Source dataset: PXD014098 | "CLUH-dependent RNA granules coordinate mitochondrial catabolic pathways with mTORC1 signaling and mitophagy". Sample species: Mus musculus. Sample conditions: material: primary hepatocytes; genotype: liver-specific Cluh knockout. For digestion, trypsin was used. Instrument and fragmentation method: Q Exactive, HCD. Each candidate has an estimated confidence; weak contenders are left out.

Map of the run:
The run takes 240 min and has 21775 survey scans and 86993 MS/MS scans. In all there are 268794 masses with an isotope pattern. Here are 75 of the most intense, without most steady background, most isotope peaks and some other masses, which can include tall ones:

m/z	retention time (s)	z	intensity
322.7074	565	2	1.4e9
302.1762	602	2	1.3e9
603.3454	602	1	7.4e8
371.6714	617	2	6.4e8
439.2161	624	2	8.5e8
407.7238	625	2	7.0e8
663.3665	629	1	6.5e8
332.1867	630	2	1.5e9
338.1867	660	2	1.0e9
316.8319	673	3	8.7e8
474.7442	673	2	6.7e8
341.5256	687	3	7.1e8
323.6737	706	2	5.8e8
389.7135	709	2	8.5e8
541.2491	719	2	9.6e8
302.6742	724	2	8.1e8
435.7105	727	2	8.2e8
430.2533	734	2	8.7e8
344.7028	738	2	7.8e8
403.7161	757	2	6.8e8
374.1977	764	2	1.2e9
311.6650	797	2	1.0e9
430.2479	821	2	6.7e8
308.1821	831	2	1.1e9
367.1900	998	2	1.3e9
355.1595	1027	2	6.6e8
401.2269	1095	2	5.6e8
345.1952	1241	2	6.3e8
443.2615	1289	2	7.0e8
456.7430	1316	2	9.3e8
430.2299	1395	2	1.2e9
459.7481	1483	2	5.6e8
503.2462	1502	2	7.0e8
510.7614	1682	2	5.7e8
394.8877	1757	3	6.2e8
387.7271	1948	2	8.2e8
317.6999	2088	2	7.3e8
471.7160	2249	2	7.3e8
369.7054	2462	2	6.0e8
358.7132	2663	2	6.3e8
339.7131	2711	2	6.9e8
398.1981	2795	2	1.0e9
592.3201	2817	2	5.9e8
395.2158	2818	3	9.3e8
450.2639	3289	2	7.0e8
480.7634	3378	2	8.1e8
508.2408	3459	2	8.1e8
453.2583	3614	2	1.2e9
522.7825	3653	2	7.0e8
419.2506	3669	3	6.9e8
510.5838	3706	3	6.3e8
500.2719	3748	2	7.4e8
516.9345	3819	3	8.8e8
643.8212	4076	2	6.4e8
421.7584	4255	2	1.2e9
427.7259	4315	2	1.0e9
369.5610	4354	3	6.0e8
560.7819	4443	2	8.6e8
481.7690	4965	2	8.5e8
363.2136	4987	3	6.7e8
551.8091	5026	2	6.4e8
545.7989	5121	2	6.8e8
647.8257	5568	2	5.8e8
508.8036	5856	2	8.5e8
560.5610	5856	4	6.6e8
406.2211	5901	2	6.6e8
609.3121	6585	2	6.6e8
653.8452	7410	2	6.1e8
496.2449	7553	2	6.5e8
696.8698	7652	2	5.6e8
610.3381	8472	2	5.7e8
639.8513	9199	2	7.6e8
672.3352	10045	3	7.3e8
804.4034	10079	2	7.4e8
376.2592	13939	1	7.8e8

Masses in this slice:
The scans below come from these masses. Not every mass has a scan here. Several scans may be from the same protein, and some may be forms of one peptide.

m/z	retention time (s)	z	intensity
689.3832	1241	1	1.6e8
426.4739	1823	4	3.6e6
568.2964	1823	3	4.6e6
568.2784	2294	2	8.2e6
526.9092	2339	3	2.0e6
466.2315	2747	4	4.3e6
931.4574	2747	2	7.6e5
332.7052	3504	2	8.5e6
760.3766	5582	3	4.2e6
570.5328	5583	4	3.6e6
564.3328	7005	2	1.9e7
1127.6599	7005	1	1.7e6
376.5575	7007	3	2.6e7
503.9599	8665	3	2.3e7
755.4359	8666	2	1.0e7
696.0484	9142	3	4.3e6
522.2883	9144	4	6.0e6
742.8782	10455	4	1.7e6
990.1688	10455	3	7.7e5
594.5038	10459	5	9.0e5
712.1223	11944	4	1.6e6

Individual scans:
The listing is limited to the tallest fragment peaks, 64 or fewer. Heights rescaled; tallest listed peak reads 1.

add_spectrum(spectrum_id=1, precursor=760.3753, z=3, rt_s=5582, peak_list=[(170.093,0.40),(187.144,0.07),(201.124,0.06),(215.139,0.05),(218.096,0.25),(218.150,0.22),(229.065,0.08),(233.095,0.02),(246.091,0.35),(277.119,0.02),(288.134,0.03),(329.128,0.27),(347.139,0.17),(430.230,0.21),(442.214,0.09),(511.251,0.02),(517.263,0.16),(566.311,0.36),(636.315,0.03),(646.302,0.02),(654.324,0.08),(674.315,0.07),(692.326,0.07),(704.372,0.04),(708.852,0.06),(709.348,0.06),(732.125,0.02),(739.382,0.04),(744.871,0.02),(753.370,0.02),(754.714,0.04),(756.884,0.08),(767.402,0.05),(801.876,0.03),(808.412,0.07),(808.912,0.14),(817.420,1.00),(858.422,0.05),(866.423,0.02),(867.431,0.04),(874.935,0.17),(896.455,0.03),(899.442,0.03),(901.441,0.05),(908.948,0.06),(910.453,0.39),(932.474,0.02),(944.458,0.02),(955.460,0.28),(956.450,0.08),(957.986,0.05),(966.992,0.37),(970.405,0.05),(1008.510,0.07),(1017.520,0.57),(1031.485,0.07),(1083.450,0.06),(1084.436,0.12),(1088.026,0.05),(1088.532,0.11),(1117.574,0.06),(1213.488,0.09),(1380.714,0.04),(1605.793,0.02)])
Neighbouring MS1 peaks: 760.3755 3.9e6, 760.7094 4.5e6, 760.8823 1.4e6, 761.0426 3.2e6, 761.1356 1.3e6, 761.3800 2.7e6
Candidates:
1) NMTLADPENRQLEIHSPDAK (99%)
Source protein: Beta-1-syntrophin (Sntb1, Q99L88)
Annotated peaks: 187.144 is internal-TL-CO | 201.124 is y2-NH3 | 215.139 is internal-TL | 218.096 is a2 | 218.150 is y2 | 229.065 is b2-NH3 | 233.095 is internal-MT | 246.091 is b2 | 329.128 is b3-H2O | 347.139 is b3 | 430.230 is y4 | 442.214 is b4-H2O | 517.263 is y5 | 636.315 is y6-H2O | 654.324 is y6 | 704.372 is y12++ | 767.402 is y7 | 808.412 is y14-H2O++ | 808.912 is y14-NH3++ | 817.420 is y14++ | 866.423 is y15-NH3++ | 874.935 is y15++ | 896.455 is y8 | 901.441 is y16-H2O++ | 910.453 is y16++ | 957.986 is y17-H2O++ | 966.992 is y17++ | 1008.510 is y18-H2O++ | 1017.520 is y18++ | 1031.485 is b18++

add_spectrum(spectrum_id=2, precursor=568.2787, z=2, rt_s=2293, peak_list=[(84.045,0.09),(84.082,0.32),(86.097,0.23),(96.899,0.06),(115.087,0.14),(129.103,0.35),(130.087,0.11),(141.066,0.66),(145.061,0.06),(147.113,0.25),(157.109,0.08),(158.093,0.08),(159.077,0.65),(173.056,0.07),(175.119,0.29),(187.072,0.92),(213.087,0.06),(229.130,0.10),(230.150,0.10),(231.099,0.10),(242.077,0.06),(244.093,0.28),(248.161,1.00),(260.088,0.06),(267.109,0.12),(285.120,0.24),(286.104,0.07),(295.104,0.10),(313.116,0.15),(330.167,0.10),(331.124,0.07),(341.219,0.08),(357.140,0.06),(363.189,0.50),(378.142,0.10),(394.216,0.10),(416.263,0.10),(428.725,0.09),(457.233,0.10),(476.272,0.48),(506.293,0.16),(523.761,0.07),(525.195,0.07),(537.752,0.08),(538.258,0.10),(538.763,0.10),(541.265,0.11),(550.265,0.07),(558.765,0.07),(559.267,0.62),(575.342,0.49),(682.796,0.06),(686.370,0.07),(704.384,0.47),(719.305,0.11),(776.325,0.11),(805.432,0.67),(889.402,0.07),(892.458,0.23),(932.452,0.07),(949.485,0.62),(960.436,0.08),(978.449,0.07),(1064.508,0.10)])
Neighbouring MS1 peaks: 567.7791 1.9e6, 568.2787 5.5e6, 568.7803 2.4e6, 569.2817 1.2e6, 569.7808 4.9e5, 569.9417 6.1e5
Candidates:
1) ADGSTQ(+0.98)VIDTK (99%)
Source protein: Dihydrolipoyl dehydrogenase, mitochondrial (Dld, O08749)
Annotated peaks: 84.082 is immonium K-NH3 | 86.097 is immonium L/I | 129.103 is y1-H2O | 130.087 is y1-NH3 | 145.061 is internal-GS | 147.113 is y1 | 159.077 is a2 | 173.056 is internal-DG | 187.072 is b2 | 213.087 is internal-TQ(+0.98)-H2O | 230.150 is y2-H2O | 231.099 is internal-TQ(+0.98) | 242.077 is internal-DGS-H2O | 244.093 is b3 | 248.161 is y2 | 260.088 is internal-DGS | 313.116 is b4-H2O | 330.167 is internal-TQ(+0.98)V | 331.124 is b4 | 363.189 is y3 | 394.216 is y7-H2O++ | 457.233 is internal-Q(+0.98)VID | 476.272 is y4 | 575.342 is y5 | 686.370 is y6-H2O | 704.384 is y6 | 805.432 is y7 | 892.458 is y8 | 932.452 is y9-NH3 | 949.485 is y9 | 1064.508 is y10

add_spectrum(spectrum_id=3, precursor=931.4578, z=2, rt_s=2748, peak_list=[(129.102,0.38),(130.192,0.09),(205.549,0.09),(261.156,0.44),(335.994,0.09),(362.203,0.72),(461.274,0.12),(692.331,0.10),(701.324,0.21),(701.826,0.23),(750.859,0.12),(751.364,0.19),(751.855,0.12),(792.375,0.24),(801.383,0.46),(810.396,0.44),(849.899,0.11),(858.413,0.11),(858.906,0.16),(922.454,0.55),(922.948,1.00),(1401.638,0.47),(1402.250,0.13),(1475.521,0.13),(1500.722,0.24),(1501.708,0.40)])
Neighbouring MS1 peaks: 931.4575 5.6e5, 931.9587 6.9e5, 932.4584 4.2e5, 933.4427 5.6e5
Candidates:
1) LEESHNRFSATEVTNK (85%)
Source protein: Cell cycle and apoptosis regulator protein 2 (Ccar2, Q8VDP4)
Annotated peaks: 129.102 is y1-H2O | 261.156 is y2 | 362.203 is y3 | 461.274 is y4 | 692.331 is b12-H2O++ | 701.324 is b12++ | 701.826 is b12++ isotope | 750.859 is b13++ | 751.364 is b13++ isotope | 792.375 is b14-H2O++ | 801.383 is b14++ | 810.396 is y14++ | 849.899 is b15-NH3++ | 858.413 is b15++ | 922.454 is precursor-H2O++ | 922.948 is precursor-NH3++ | 1401.638 is b12 | 1500.722 is b13

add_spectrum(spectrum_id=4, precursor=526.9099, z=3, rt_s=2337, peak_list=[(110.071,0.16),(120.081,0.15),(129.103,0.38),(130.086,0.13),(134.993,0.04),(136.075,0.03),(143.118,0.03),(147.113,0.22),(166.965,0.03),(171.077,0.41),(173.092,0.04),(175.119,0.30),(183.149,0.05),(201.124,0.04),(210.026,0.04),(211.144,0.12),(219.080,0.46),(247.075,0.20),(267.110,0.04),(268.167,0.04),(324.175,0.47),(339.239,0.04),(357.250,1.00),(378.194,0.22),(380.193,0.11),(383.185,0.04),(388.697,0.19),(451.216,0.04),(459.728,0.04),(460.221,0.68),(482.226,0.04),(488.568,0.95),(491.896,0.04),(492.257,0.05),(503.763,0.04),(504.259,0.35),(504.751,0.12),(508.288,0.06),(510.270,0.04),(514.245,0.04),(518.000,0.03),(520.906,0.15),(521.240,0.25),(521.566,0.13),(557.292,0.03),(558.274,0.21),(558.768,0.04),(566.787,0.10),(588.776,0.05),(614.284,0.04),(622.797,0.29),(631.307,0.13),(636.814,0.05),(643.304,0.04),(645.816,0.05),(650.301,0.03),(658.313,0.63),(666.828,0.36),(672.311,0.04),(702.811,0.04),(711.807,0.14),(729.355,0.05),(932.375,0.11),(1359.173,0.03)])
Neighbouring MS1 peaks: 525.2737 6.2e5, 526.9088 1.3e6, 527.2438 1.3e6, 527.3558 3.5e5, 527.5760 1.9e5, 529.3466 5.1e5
Candidates:
1) DMAEAREEAMNRR (99%)
Source protein: 26S proteasome non-ATPase regulatory subunit 9 (Psmd9, Q9CR00)
Annotated peaks: 175.119 is y1 | 219.080 is a2 | 247.075 is b2 | 324.175 is y5++ | 388.697 is y6++ | 488.568 is y12+++ | 520.906 is precursor-H2O+++ | 521.240 is precursor-NH3+++ | 558.274 is y9-NH3++ | 566.787 is y9++ | 622.797 is y10-NH3++ | 631.307 is y10++ | 658.313 is y11-NH3++ | 666.828 is y11++ | 702.811 is b12++ | 932.375 is b8

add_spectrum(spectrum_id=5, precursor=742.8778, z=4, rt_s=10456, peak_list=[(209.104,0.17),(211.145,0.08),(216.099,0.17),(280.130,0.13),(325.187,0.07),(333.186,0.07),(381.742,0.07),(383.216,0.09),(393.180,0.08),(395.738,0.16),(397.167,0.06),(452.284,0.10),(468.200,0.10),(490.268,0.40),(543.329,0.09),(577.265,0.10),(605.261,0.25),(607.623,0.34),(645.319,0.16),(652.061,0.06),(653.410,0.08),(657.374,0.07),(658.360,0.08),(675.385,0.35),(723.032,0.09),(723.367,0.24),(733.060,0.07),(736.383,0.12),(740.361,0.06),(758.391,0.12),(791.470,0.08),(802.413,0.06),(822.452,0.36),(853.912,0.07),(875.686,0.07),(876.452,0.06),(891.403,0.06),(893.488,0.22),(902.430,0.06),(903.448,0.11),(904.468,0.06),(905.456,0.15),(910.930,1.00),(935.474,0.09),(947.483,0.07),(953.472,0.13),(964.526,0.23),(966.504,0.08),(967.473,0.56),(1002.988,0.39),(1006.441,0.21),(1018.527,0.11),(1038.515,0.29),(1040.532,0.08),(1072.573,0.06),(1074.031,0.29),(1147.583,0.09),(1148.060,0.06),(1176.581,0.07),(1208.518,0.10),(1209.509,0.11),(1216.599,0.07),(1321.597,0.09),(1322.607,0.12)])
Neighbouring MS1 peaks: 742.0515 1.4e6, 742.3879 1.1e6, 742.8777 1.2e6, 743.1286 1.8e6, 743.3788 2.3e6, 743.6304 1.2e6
Candidates:
1) VC(+57.02)HAHPTLSEAFREANLAAAFGKPINF (90%)
Source protein: Dihydrolipoyl dehydrogenase, mitochondrial (Dld, O08749)
Annotated peaks: 209.104 is internal-HA | 211.145 is internal-PI | 280.130 is y2 | 325.187 is internal-PIN | 393.180 is b7-H2O++ | 397.167 is b3 | 468.200 is b4 | 490.268 is y4 | 577.265 is a5 | 605.261 is b5 | 607.623 is b16+++ | 645.319 is b17+++ | 658.360 is y6-NH3 | 675.385 is y6 | 822.452 is y7 | 853.912 is b15++ | 893.488 is y8 | 910.930 is b16++ | 964.526 is y9 | 967.473 is b17++ | 1002.988 is b18++ | 1038.515 is b19++ | 1074.031 is b20++

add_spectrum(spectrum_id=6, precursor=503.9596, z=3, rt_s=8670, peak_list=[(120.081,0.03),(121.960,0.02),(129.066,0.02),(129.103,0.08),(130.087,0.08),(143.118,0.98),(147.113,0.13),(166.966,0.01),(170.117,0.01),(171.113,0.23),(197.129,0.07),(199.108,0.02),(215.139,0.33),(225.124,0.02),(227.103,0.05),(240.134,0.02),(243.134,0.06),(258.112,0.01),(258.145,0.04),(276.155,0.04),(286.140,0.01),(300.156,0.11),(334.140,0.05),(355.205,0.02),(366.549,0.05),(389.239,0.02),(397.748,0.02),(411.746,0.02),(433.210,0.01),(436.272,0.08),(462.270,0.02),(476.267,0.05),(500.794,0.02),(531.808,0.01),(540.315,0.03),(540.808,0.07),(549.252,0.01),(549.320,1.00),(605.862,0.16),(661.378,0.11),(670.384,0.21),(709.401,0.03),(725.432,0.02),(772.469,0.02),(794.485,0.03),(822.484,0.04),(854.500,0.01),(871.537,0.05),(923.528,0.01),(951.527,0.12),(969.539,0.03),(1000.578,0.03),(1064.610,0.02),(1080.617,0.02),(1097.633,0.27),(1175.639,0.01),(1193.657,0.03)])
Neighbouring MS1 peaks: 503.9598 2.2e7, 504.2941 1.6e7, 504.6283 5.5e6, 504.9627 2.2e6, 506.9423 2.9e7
Candidates:
1) GIEIPEVRLNLEK (99%)
Source protein: Dihydrolipoyl dehydrogenase, mitochondrial (Dld, O08749)
Annotated peaks: 129.103 is y1-H2O | 130.087 is y1-NH3 | 143.118 is a2 | 147.113 is y1 | 171.113 is b2 | 199.108 is internal-PE-CO | 215.139 is internal-IE-CO | 225.124 is internal-IE-H2O | 227.103 is internal-PE | 243.134 is internal-IE | 258.145 is y2-H2O | 276.155 is y2 | 300.156 is b3 | 389.239 is y3 | 436.272 is y7++ | 500.794 is y8++ | 540.315 is y9-H2O++ | 540.808 is y9-NH3++ | 549.320 is y9++ | 605.862 is y10++ | 661.378 is y11-H2O++ | 670.384 is y11++ | 709.401 is internal-PEVRLN | 772.469 is y6 | 871.537 is y7 | 1000.578 is y8 | 1097.633 is y9

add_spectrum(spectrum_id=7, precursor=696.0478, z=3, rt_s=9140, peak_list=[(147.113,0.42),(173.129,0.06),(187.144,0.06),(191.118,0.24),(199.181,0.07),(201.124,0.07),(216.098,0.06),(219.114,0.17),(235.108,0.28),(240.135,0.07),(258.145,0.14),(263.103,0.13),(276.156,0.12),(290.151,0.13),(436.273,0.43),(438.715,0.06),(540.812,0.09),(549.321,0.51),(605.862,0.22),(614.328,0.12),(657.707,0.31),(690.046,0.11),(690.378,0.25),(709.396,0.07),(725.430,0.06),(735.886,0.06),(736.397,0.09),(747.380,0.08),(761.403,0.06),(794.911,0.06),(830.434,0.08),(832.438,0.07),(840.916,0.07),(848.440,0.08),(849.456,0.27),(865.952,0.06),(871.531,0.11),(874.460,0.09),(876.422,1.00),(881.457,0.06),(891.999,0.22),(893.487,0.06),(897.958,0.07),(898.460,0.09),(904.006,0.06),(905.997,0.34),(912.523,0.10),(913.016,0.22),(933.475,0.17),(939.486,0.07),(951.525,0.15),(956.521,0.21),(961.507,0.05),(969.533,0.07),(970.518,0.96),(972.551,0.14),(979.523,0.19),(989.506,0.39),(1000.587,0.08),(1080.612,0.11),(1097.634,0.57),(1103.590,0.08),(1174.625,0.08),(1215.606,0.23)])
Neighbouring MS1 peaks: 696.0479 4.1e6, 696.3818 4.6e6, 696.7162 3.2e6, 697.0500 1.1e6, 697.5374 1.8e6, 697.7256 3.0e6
Relative to scan 6, the neutral mass is about 576.26 Da heavier. Shared peaks include that scan's y1, y2, y7, y7++, y8, y9, y9++ and y10++. Moved by the same mass: scan 6's b2 to 747.380 (b7 here), b3 to 876.422 (b8 here).
Candidates:
1) DFASRGIEIPEVRLNLEK (99%)
Source protein: Dihydrolipoyl dehydrogenase, mitochondrial (Dld, O08749)
Annotated peaks: 147.113 is y1 | 191.118 is internal-FA-CO | 219.114 is internal-FA | 235.108 is a2 | 258.145 is y2-H2O | 263.103 is b2 | 276.156 is y2 | 436.273 is y7++ | 438.715 is b8++ | 540.812 is y9-NH3++ | 549.321 is y9++ | 605.862 is y10++ | 657.707 is y17+++ | 690.046 is precursor-H2O+++ | 690.378 is precursor-NH3+++ | 709.396 is internal-PEVRLN | 735.886 is b13++ | 747.380 is b7 | 849.456 is b15++ | 871.531 is y7 | 876.422 is b8 | 904.006 is y16-NH3++ | 905.997 is b16++ | 912.523 is y16++ | 961.507 is b17-H2O++ | 970.518 is b17++ | 989.506 is b9 | 1000.587 is y8 | 1080.612 is y9-NH3 | 1097.634 is y9 | 1215.606 is b11

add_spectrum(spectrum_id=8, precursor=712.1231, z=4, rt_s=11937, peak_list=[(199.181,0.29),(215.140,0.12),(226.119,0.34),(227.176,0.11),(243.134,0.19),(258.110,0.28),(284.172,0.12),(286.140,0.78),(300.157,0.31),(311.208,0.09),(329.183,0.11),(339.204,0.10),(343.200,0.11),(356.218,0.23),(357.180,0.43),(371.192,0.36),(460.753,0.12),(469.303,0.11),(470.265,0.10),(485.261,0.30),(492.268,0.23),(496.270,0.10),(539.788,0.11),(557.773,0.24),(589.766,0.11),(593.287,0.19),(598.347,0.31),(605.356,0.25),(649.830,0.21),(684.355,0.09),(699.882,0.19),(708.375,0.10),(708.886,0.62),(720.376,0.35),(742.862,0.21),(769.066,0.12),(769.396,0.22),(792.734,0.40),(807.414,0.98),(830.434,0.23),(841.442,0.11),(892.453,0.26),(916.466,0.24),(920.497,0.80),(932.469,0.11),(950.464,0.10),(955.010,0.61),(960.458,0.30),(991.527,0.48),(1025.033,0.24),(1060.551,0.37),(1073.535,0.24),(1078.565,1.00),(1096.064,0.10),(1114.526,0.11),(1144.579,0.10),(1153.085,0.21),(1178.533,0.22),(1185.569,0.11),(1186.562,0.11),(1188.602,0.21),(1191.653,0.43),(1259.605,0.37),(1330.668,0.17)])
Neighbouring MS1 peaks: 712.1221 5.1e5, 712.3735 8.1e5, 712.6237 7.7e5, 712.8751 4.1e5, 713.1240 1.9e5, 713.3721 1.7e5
Candidates: none found

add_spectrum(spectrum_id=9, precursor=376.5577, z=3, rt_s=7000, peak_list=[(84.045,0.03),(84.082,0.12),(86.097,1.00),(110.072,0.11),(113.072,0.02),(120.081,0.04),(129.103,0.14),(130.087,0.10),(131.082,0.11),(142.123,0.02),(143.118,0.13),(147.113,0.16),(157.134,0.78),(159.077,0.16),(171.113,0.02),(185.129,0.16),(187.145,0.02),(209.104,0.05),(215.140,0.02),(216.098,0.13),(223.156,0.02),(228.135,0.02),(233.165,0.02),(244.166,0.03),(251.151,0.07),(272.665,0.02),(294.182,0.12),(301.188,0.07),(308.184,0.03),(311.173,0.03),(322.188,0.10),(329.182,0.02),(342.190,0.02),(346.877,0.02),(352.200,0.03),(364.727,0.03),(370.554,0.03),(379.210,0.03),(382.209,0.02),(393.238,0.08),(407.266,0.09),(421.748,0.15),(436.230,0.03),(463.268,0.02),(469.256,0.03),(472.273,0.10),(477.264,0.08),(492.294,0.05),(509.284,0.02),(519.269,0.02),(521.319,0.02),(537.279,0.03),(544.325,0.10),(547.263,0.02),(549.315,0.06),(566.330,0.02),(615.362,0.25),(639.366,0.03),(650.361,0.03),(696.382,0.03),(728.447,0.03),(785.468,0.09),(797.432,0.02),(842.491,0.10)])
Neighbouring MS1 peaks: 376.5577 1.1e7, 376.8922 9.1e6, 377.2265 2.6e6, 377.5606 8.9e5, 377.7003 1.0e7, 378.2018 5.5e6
Candidates:
1) ALTGGIAHLFK (99%)
Source protein: Dihydrolipoyl dehydrogenase, mitochondrial (Dld, O08749)
Annotated peaks: 84.082 is immonium K-NH3 | 86.097 is immonium L/I | 110.072 is immonium H | 120.081 is immonium F | 129.103 is y1-H2O | 130.087 is y1-NH3 | 131.082 is internal-TG-CO | 143.118 is internal-GI-CO | 147.113 is y1 | 157.134 is a2 | 159.077 is internal-TG | 171.113 is internal-GI | 185.129 is b2 | 187.145 is internal-LT-CO | 209.104 is internal-AH | 215.140 is internal-LT | 216.098 is internal-TGG | 223.156 is internal-HL-CO | 228.135 is internal-GGI | 251.151 is internal-HL | 272.665 is y4++ | 294.182 is y2 | 308.184 is y5++ | 322.188 is internal-IAH | 329.182 is internal-LTGG | 352.200 is b8-H2O++ | 364.727 is y6++ | 370.554 is precursor-H2O+++ | 379.210 is internal-GIAH | 382.209 is b5-H2O | 393.238 is y7++ | 407.266 is y3 | 421.748 is y8++ | 463.268 is y9-H2O++ | 469.256 is internal-AHLF | 472.273 is y9++ | 544.325 is y4 | 566.330 is b7-H2O | 615.362 is y5 | 728.447 is y6 | 785.468 is y7 | 842.491 is y8

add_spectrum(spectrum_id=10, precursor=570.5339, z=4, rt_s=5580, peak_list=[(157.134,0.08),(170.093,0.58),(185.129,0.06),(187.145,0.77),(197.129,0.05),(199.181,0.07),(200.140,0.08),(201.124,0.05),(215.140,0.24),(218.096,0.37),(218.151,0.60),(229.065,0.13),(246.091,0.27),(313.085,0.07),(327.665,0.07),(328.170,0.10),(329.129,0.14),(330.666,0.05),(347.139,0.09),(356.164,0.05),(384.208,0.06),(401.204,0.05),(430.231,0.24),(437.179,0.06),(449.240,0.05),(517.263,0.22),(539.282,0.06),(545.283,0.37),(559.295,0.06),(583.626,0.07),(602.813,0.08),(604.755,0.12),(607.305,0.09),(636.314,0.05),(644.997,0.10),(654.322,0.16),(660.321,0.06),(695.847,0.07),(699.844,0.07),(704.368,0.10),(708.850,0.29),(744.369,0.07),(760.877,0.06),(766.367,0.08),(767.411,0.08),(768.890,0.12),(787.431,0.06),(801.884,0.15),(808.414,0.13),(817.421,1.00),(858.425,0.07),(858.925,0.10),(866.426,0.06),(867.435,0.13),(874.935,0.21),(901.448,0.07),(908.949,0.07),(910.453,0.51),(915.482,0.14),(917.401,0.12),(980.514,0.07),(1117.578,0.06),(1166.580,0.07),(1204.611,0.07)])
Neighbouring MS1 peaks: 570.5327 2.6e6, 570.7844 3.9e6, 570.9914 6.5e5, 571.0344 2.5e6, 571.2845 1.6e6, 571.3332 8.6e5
Same neutral mass as scan 1, in a different charge state and at about the same time. Recurring here: that scan's y4, y5, y6, y7, y12++, y14++, y15++ and y16++.
Candidates:
1) NMTLADPENRQLEIHSPDAK (99%)
Source protein: Beta-1-syntrophin (Sntb1, Q99L88)
Annotated peaks: 157.134 is internal-LA-CO | 185.129 is internal-LA | 187.145 is internal-TL-CO | 197.129 is internal-TL-H2O | 200.140 is y2-H2O | 201.124 is y2-NH3 | 215.140 is internal-TL | 218.096 is a2 | 218.151 is y2 | 229.065 is b2-NH3 | 246.091 is b2 | 327.665 is y6++ | 329.129 is b3-H2O | 347.139 is b3 | 384.208 is y7++ | 401.204 is internal-TLAD | 430.231 is y4 | 437.179 is internal-HSPD | 517.263 is y5 | 545.283 is y14+++ | 583.626 is y15+++ | 607.305 is y16+++ | 636.314 is y6-H2O | 644.997 is y17+++ | 654.322 is y6 | 704.368 is y12++ | 767.411 is y7 | 768.890 is y13++ | 808.414 is y14-H2O++ | 817.421 is y14++ | 866.426 is y15-NH3++ | 874.935 is y15++ | 901.448 is y16-H2O++ | 910.453 is y16++

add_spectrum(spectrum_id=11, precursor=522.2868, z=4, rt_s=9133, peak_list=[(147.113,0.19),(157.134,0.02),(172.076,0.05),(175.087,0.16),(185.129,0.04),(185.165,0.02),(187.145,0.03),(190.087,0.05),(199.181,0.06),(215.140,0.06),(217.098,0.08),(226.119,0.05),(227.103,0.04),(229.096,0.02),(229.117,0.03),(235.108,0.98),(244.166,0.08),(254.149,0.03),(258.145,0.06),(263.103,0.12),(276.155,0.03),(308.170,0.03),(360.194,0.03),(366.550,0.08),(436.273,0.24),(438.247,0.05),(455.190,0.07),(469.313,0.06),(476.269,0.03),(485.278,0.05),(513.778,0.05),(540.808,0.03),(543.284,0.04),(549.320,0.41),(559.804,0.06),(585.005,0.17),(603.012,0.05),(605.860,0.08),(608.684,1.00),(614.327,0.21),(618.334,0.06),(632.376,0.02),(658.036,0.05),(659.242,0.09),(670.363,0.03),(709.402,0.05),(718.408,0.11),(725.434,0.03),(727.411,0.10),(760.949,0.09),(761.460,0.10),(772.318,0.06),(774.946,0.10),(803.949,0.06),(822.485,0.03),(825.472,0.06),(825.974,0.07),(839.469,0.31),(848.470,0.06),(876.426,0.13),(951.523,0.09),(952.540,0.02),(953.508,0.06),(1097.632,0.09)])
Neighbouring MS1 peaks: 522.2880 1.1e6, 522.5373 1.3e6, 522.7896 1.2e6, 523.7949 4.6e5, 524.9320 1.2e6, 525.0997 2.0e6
Same neutral mass as scan 7, at another charge and at about the same time. Shared peaks include scan 7's b2, b8, y1, y2, y7++, y9, y9++ and y10++.
Candidates:
1) DFASRGIEIPEVRLNLEK (90%)
Source protein: Dihydrolipoyl dehydrogenase, mitochondrial (Dld, O08749)
Annotated peaks: 147.113 is y1 | 227.103 is internal-PE | 229.117 is internal-EV | 235.108 is a2 | 258.145 is y2-H2O | 263.103 is b2 | 276.155 is y2 | 366.550 is y9+++ | 436.273 is y7++ | 485.278 is y4-H2O | 540.808 is y9-NH3++ | 549.320 is y9++ | 585.005 is y15+++ | 605.860 is y10++ | 608.684 is y16+++ | 709.402 is internal-PEVRLN | 718.408 is y12-NH3++ | 876.426 is b8 | 1097.632 is y9

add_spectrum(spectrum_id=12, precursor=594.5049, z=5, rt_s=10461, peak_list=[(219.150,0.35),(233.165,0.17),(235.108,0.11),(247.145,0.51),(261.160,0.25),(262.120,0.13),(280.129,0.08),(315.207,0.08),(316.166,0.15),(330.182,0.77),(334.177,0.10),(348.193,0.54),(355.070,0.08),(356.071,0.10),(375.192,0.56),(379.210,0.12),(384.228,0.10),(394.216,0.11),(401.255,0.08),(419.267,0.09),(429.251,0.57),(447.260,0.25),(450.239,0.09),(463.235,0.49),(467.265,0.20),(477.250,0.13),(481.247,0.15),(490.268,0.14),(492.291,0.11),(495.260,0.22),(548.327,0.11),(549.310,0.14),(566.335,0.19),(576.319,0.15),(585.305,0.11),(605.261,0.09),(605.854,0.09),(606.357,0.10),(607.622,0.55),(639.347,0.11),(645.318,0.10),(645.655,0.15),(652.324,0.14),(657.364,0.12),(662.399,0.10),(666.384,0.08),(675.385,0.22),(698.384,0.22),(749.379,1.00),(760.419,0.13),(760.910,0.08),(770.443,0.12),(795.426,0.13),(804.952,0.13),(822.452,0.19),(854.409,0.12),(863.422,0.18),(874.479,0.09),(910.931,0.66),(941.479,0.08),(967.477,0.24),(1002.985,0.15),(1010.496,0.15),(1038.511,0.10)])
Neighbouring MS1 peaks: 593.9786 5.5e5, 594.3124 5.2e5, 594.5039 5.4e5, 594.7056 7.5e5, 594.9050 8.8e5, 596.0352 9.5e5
Same neutral mass as scan 5, at another charge and at about the same time. Shared peaks include that scan's b17++, b17+++, b18++, b19++, y2, y4, y6 and y7.
Candidates:
1) VC(+57.02)HAHPTLSEAFREANLAAAFGKPINF (90%)
Source protein: Dihydrolipoyl dehydrogenase, mitochondrial (Dld, O08749)
Annotated peaks: 262.120 is y2-H2O | 280.129 is y2 | 490.268 is y4 | 605.261 is b5 | 607.622 is b16+++ | 645.318 is b17+++ | 645.655 is b17+++ isotope | 675.385 is y6 | 822.452 is y7 | 874.479 is y16-H2O++ | 910.931 is b16++ | 967.477 is b17++ | 1002.985 is b18++ | 1038.511 is b19++
Likely interfering peptide: AIAQSSVIFNPC(+57.02)LFGR (3+), giving 379.210 is y3 | 384.228 is b4 | 492.291 is y4 | 652.324 is y5 | 749.379 is y6 | 770.443 is b8 | 863.422 is y7 | 1010.496 is y8

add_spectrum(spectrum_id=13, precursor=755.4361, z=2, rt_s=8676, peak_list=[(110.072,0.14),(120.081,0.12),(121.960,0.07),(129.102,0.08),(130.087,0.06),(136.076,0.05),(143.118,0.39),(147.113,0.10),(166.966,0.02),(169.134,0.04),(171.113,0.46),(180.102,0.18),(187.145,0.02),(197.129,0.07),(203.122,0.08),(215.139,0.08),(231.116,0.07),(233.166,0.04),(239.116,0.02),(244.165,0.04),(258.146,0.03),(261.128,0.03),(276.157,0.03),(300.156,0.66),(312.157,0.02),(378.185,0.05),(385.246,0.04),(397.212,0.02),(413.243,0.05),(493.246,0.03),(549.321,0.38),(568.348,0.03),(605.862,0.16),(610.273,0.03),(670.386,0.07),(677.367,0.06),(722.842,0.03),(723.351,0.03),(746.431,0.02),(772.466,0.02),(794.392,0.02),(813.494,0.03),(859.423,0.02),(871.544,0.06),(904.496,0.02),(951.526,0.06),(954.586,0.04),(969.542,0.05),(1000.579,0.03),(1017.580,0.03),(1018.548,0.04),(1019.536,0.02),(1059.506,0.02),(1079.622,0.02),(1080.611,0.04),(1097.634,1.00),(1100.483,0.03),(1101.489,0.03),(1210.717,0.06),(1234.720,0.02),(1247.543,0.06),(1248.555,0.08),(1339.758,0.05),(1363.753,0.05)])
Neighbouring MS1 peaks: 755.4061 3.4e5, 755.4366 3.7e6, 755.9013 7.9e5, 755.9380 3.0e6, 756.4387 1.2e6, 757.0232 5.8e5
The same neutral mass as scan 6, in a different charge state and at about the same time. Shared peaks include that scan's y2, y6, y7, y8, y9, y9++, y10++ and y11++.
Candidates:
1) GIEIPEVRLNLEK (99%)
Source protein: Dihydrolipoyl dehydrogenase, mitochondrial (Dld, O08749)
Annotated peaks: 129.102 is y1-H2O | 130.087 is y1-NH3 | 143.118 is a2 | 147.113 is y1 | 171.113 is b2 | 258.146 is y2-H2O | 276.157 is y2 | 300.156 is b3 | 385.246 is a4 | 413.243 is b4 | 549.321 is y9++ | 605.862 is y10++ | 670.386 is y11++ | 746.431 is precursor-H2O++ | 772.466 is y6 | 871.544 is y7 | 1000.579 is y8 | 1079.622 is y9-H2O | 1080.611 is y9-NH3 | 1097.634 is y9 | 1210.717 is y10 | 1234.720 is b11 | 1339.758 is y11 | 1363.753 is b12

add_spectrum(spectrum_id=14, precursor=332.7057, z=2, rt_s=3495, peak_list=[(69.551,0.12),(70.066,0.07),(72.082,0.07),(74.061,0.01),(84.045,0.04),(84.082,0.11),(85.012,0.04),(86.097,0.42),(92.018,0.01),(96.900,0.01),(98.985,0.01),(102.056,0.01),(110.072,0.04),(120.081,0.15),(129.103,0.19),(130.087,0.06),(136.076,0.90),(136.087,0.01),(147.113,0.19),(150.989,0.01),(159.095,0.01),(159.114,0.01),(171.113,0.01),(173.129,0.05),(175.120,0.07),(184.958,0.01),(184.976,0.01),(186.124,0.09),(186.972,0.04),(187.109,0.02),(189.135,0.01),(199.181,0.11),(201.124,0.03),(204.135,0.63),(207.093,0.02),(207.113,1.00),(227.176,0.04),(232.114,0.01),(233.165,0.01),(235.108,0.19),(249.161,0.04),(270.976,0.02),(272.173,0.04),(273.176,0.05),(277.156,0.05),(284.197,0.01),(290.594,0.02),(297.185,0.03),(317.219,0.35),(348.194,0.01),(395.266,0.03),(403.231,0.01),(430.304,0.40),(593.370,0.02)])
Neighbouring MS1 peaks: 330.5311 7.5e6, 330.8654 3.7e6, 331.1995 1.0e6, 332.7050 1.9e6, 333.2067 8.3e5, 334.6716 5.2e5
Candidates: not identified

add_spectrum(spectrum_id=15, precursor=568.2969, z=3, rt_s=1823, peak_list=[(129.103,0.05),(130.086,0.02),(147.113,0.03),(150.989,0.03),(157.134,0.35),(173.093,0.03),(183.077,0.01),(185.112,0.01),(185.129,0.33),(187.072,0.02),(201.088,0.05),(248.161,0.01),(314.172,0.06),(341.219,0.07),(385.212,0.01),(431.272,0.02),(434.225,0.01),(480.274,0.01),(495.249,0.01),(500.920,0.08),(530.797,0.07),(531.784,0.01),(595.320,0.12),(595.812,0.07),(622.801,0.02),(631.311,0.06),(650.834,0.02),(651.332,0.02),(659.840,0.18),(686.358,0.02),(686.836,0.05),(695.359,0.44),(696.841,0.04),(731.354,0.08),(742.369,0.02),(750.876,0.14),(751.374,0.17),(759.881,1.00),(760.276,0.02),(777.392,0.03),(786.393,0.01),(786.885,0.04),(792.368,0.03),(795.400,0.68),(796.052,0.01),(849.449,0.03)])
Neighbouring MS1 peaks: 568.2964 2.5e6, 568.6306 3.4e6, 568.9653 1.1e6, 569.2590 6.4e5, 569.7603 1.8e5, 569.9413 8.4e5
Candidates:
1) LAEAEETARTAERQK (99%)
Source protein: Cell cycle and apoptosis regulator protein 2 (Ccar2, Q8VDP4)
Annotated peaks: 129.103 is y1-H2O | 130.086 is y1-NH3 | 147.113 is y1 | 157.134 is a2 | 173.093 is internal-TA | 183.077 is internal-AE-H2O | 185.129 is b2 | 201.088 is internal-AE | 314.172 is b3 | 385.212 is b4 | 431.272 is y3 | 480.274 is y8++ | 530.797 is y9++ | 595.320 is y10++ | 650.834 is y11-H2O++ | 651.332 is y11-NH3++ | 659.840 is y11++ | 686.358 is y12-H2O++ | 695.359 is y12++ | 750.876 is y13-H2O++ | 751.374 is y13-NH3++ | 759.881 is y13++ | 786.393 is y14-H2O++ | 786.885 is y14-NH3++ | 795.400 is y14++

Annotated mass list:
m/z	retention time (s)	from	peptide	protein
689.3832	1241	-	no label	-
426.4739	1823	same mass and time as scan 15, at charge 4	LAEAEETARTAERQK	Ccar2
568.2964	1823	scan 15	LAEAEETARTAERQK	Ccar2
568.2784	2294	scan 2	ADGSTQ(+0.98)VIDTK	Dld
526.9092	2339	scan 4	DMAEAREEAMNRR	Psmd9
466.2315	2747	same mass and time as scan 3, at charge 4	LEESHNRFSATEVTNK	Ccar2
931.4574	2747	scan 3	LEESHNRFSATEVTNK	Ccar2
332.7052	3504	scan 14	no label	-
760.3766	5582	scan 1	NMTLADPENRQLEIHSPDAK	Sntb1
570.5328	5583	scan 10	NMTLADPENRQLEIHSPDAK	Sntb1
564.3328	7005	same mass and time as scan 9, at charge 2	ALTGGIAHLFK	Dld
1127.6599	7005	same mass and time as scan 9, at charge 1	ALTGGIAHLFK	Dld
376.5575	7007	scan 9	ALTGGIAHLFK	Dld
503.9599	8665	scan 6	GIEIPEVRLNLEK	Dld
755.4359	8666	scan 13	GIEIPEVRLNLEK	Dld
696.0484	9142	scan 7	DFASRGIEIPEVRLNLEK	Dld
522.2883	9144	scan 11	DFASRGIEIPEVRLNLEK	Dld
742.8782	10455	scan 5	VC(+57.02)HAHPTLSEAFREANLAAAFGKPINF	Dld
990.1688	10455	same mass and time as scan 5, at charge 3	VC(+57.02)HAHPTLSEAFREANLAAAFGKPINF	Dld
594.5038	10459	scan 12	VC(+57.02)HAHPTLSEAFREANLAAAFGKPINF	Dld
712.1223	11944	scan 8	no label	-

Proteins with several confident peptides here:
- Scans 2, 5, 6, 7, 9, 11, 12 and 13: 5 peptides of Dihydrolipoyl dehydrogenase, mitochondrial (Dld, O08749). These scans cover residues 105-122, 133-143, 167-177 and 483-509 of its 509 residues.
- Scans 3 and 15: 2 peptides of Cell cycle and apoptosis regulator protein 2 (Ccar2, Q8VDP4). These scans cover residues 839-854 and 867-881 of its 922 residues.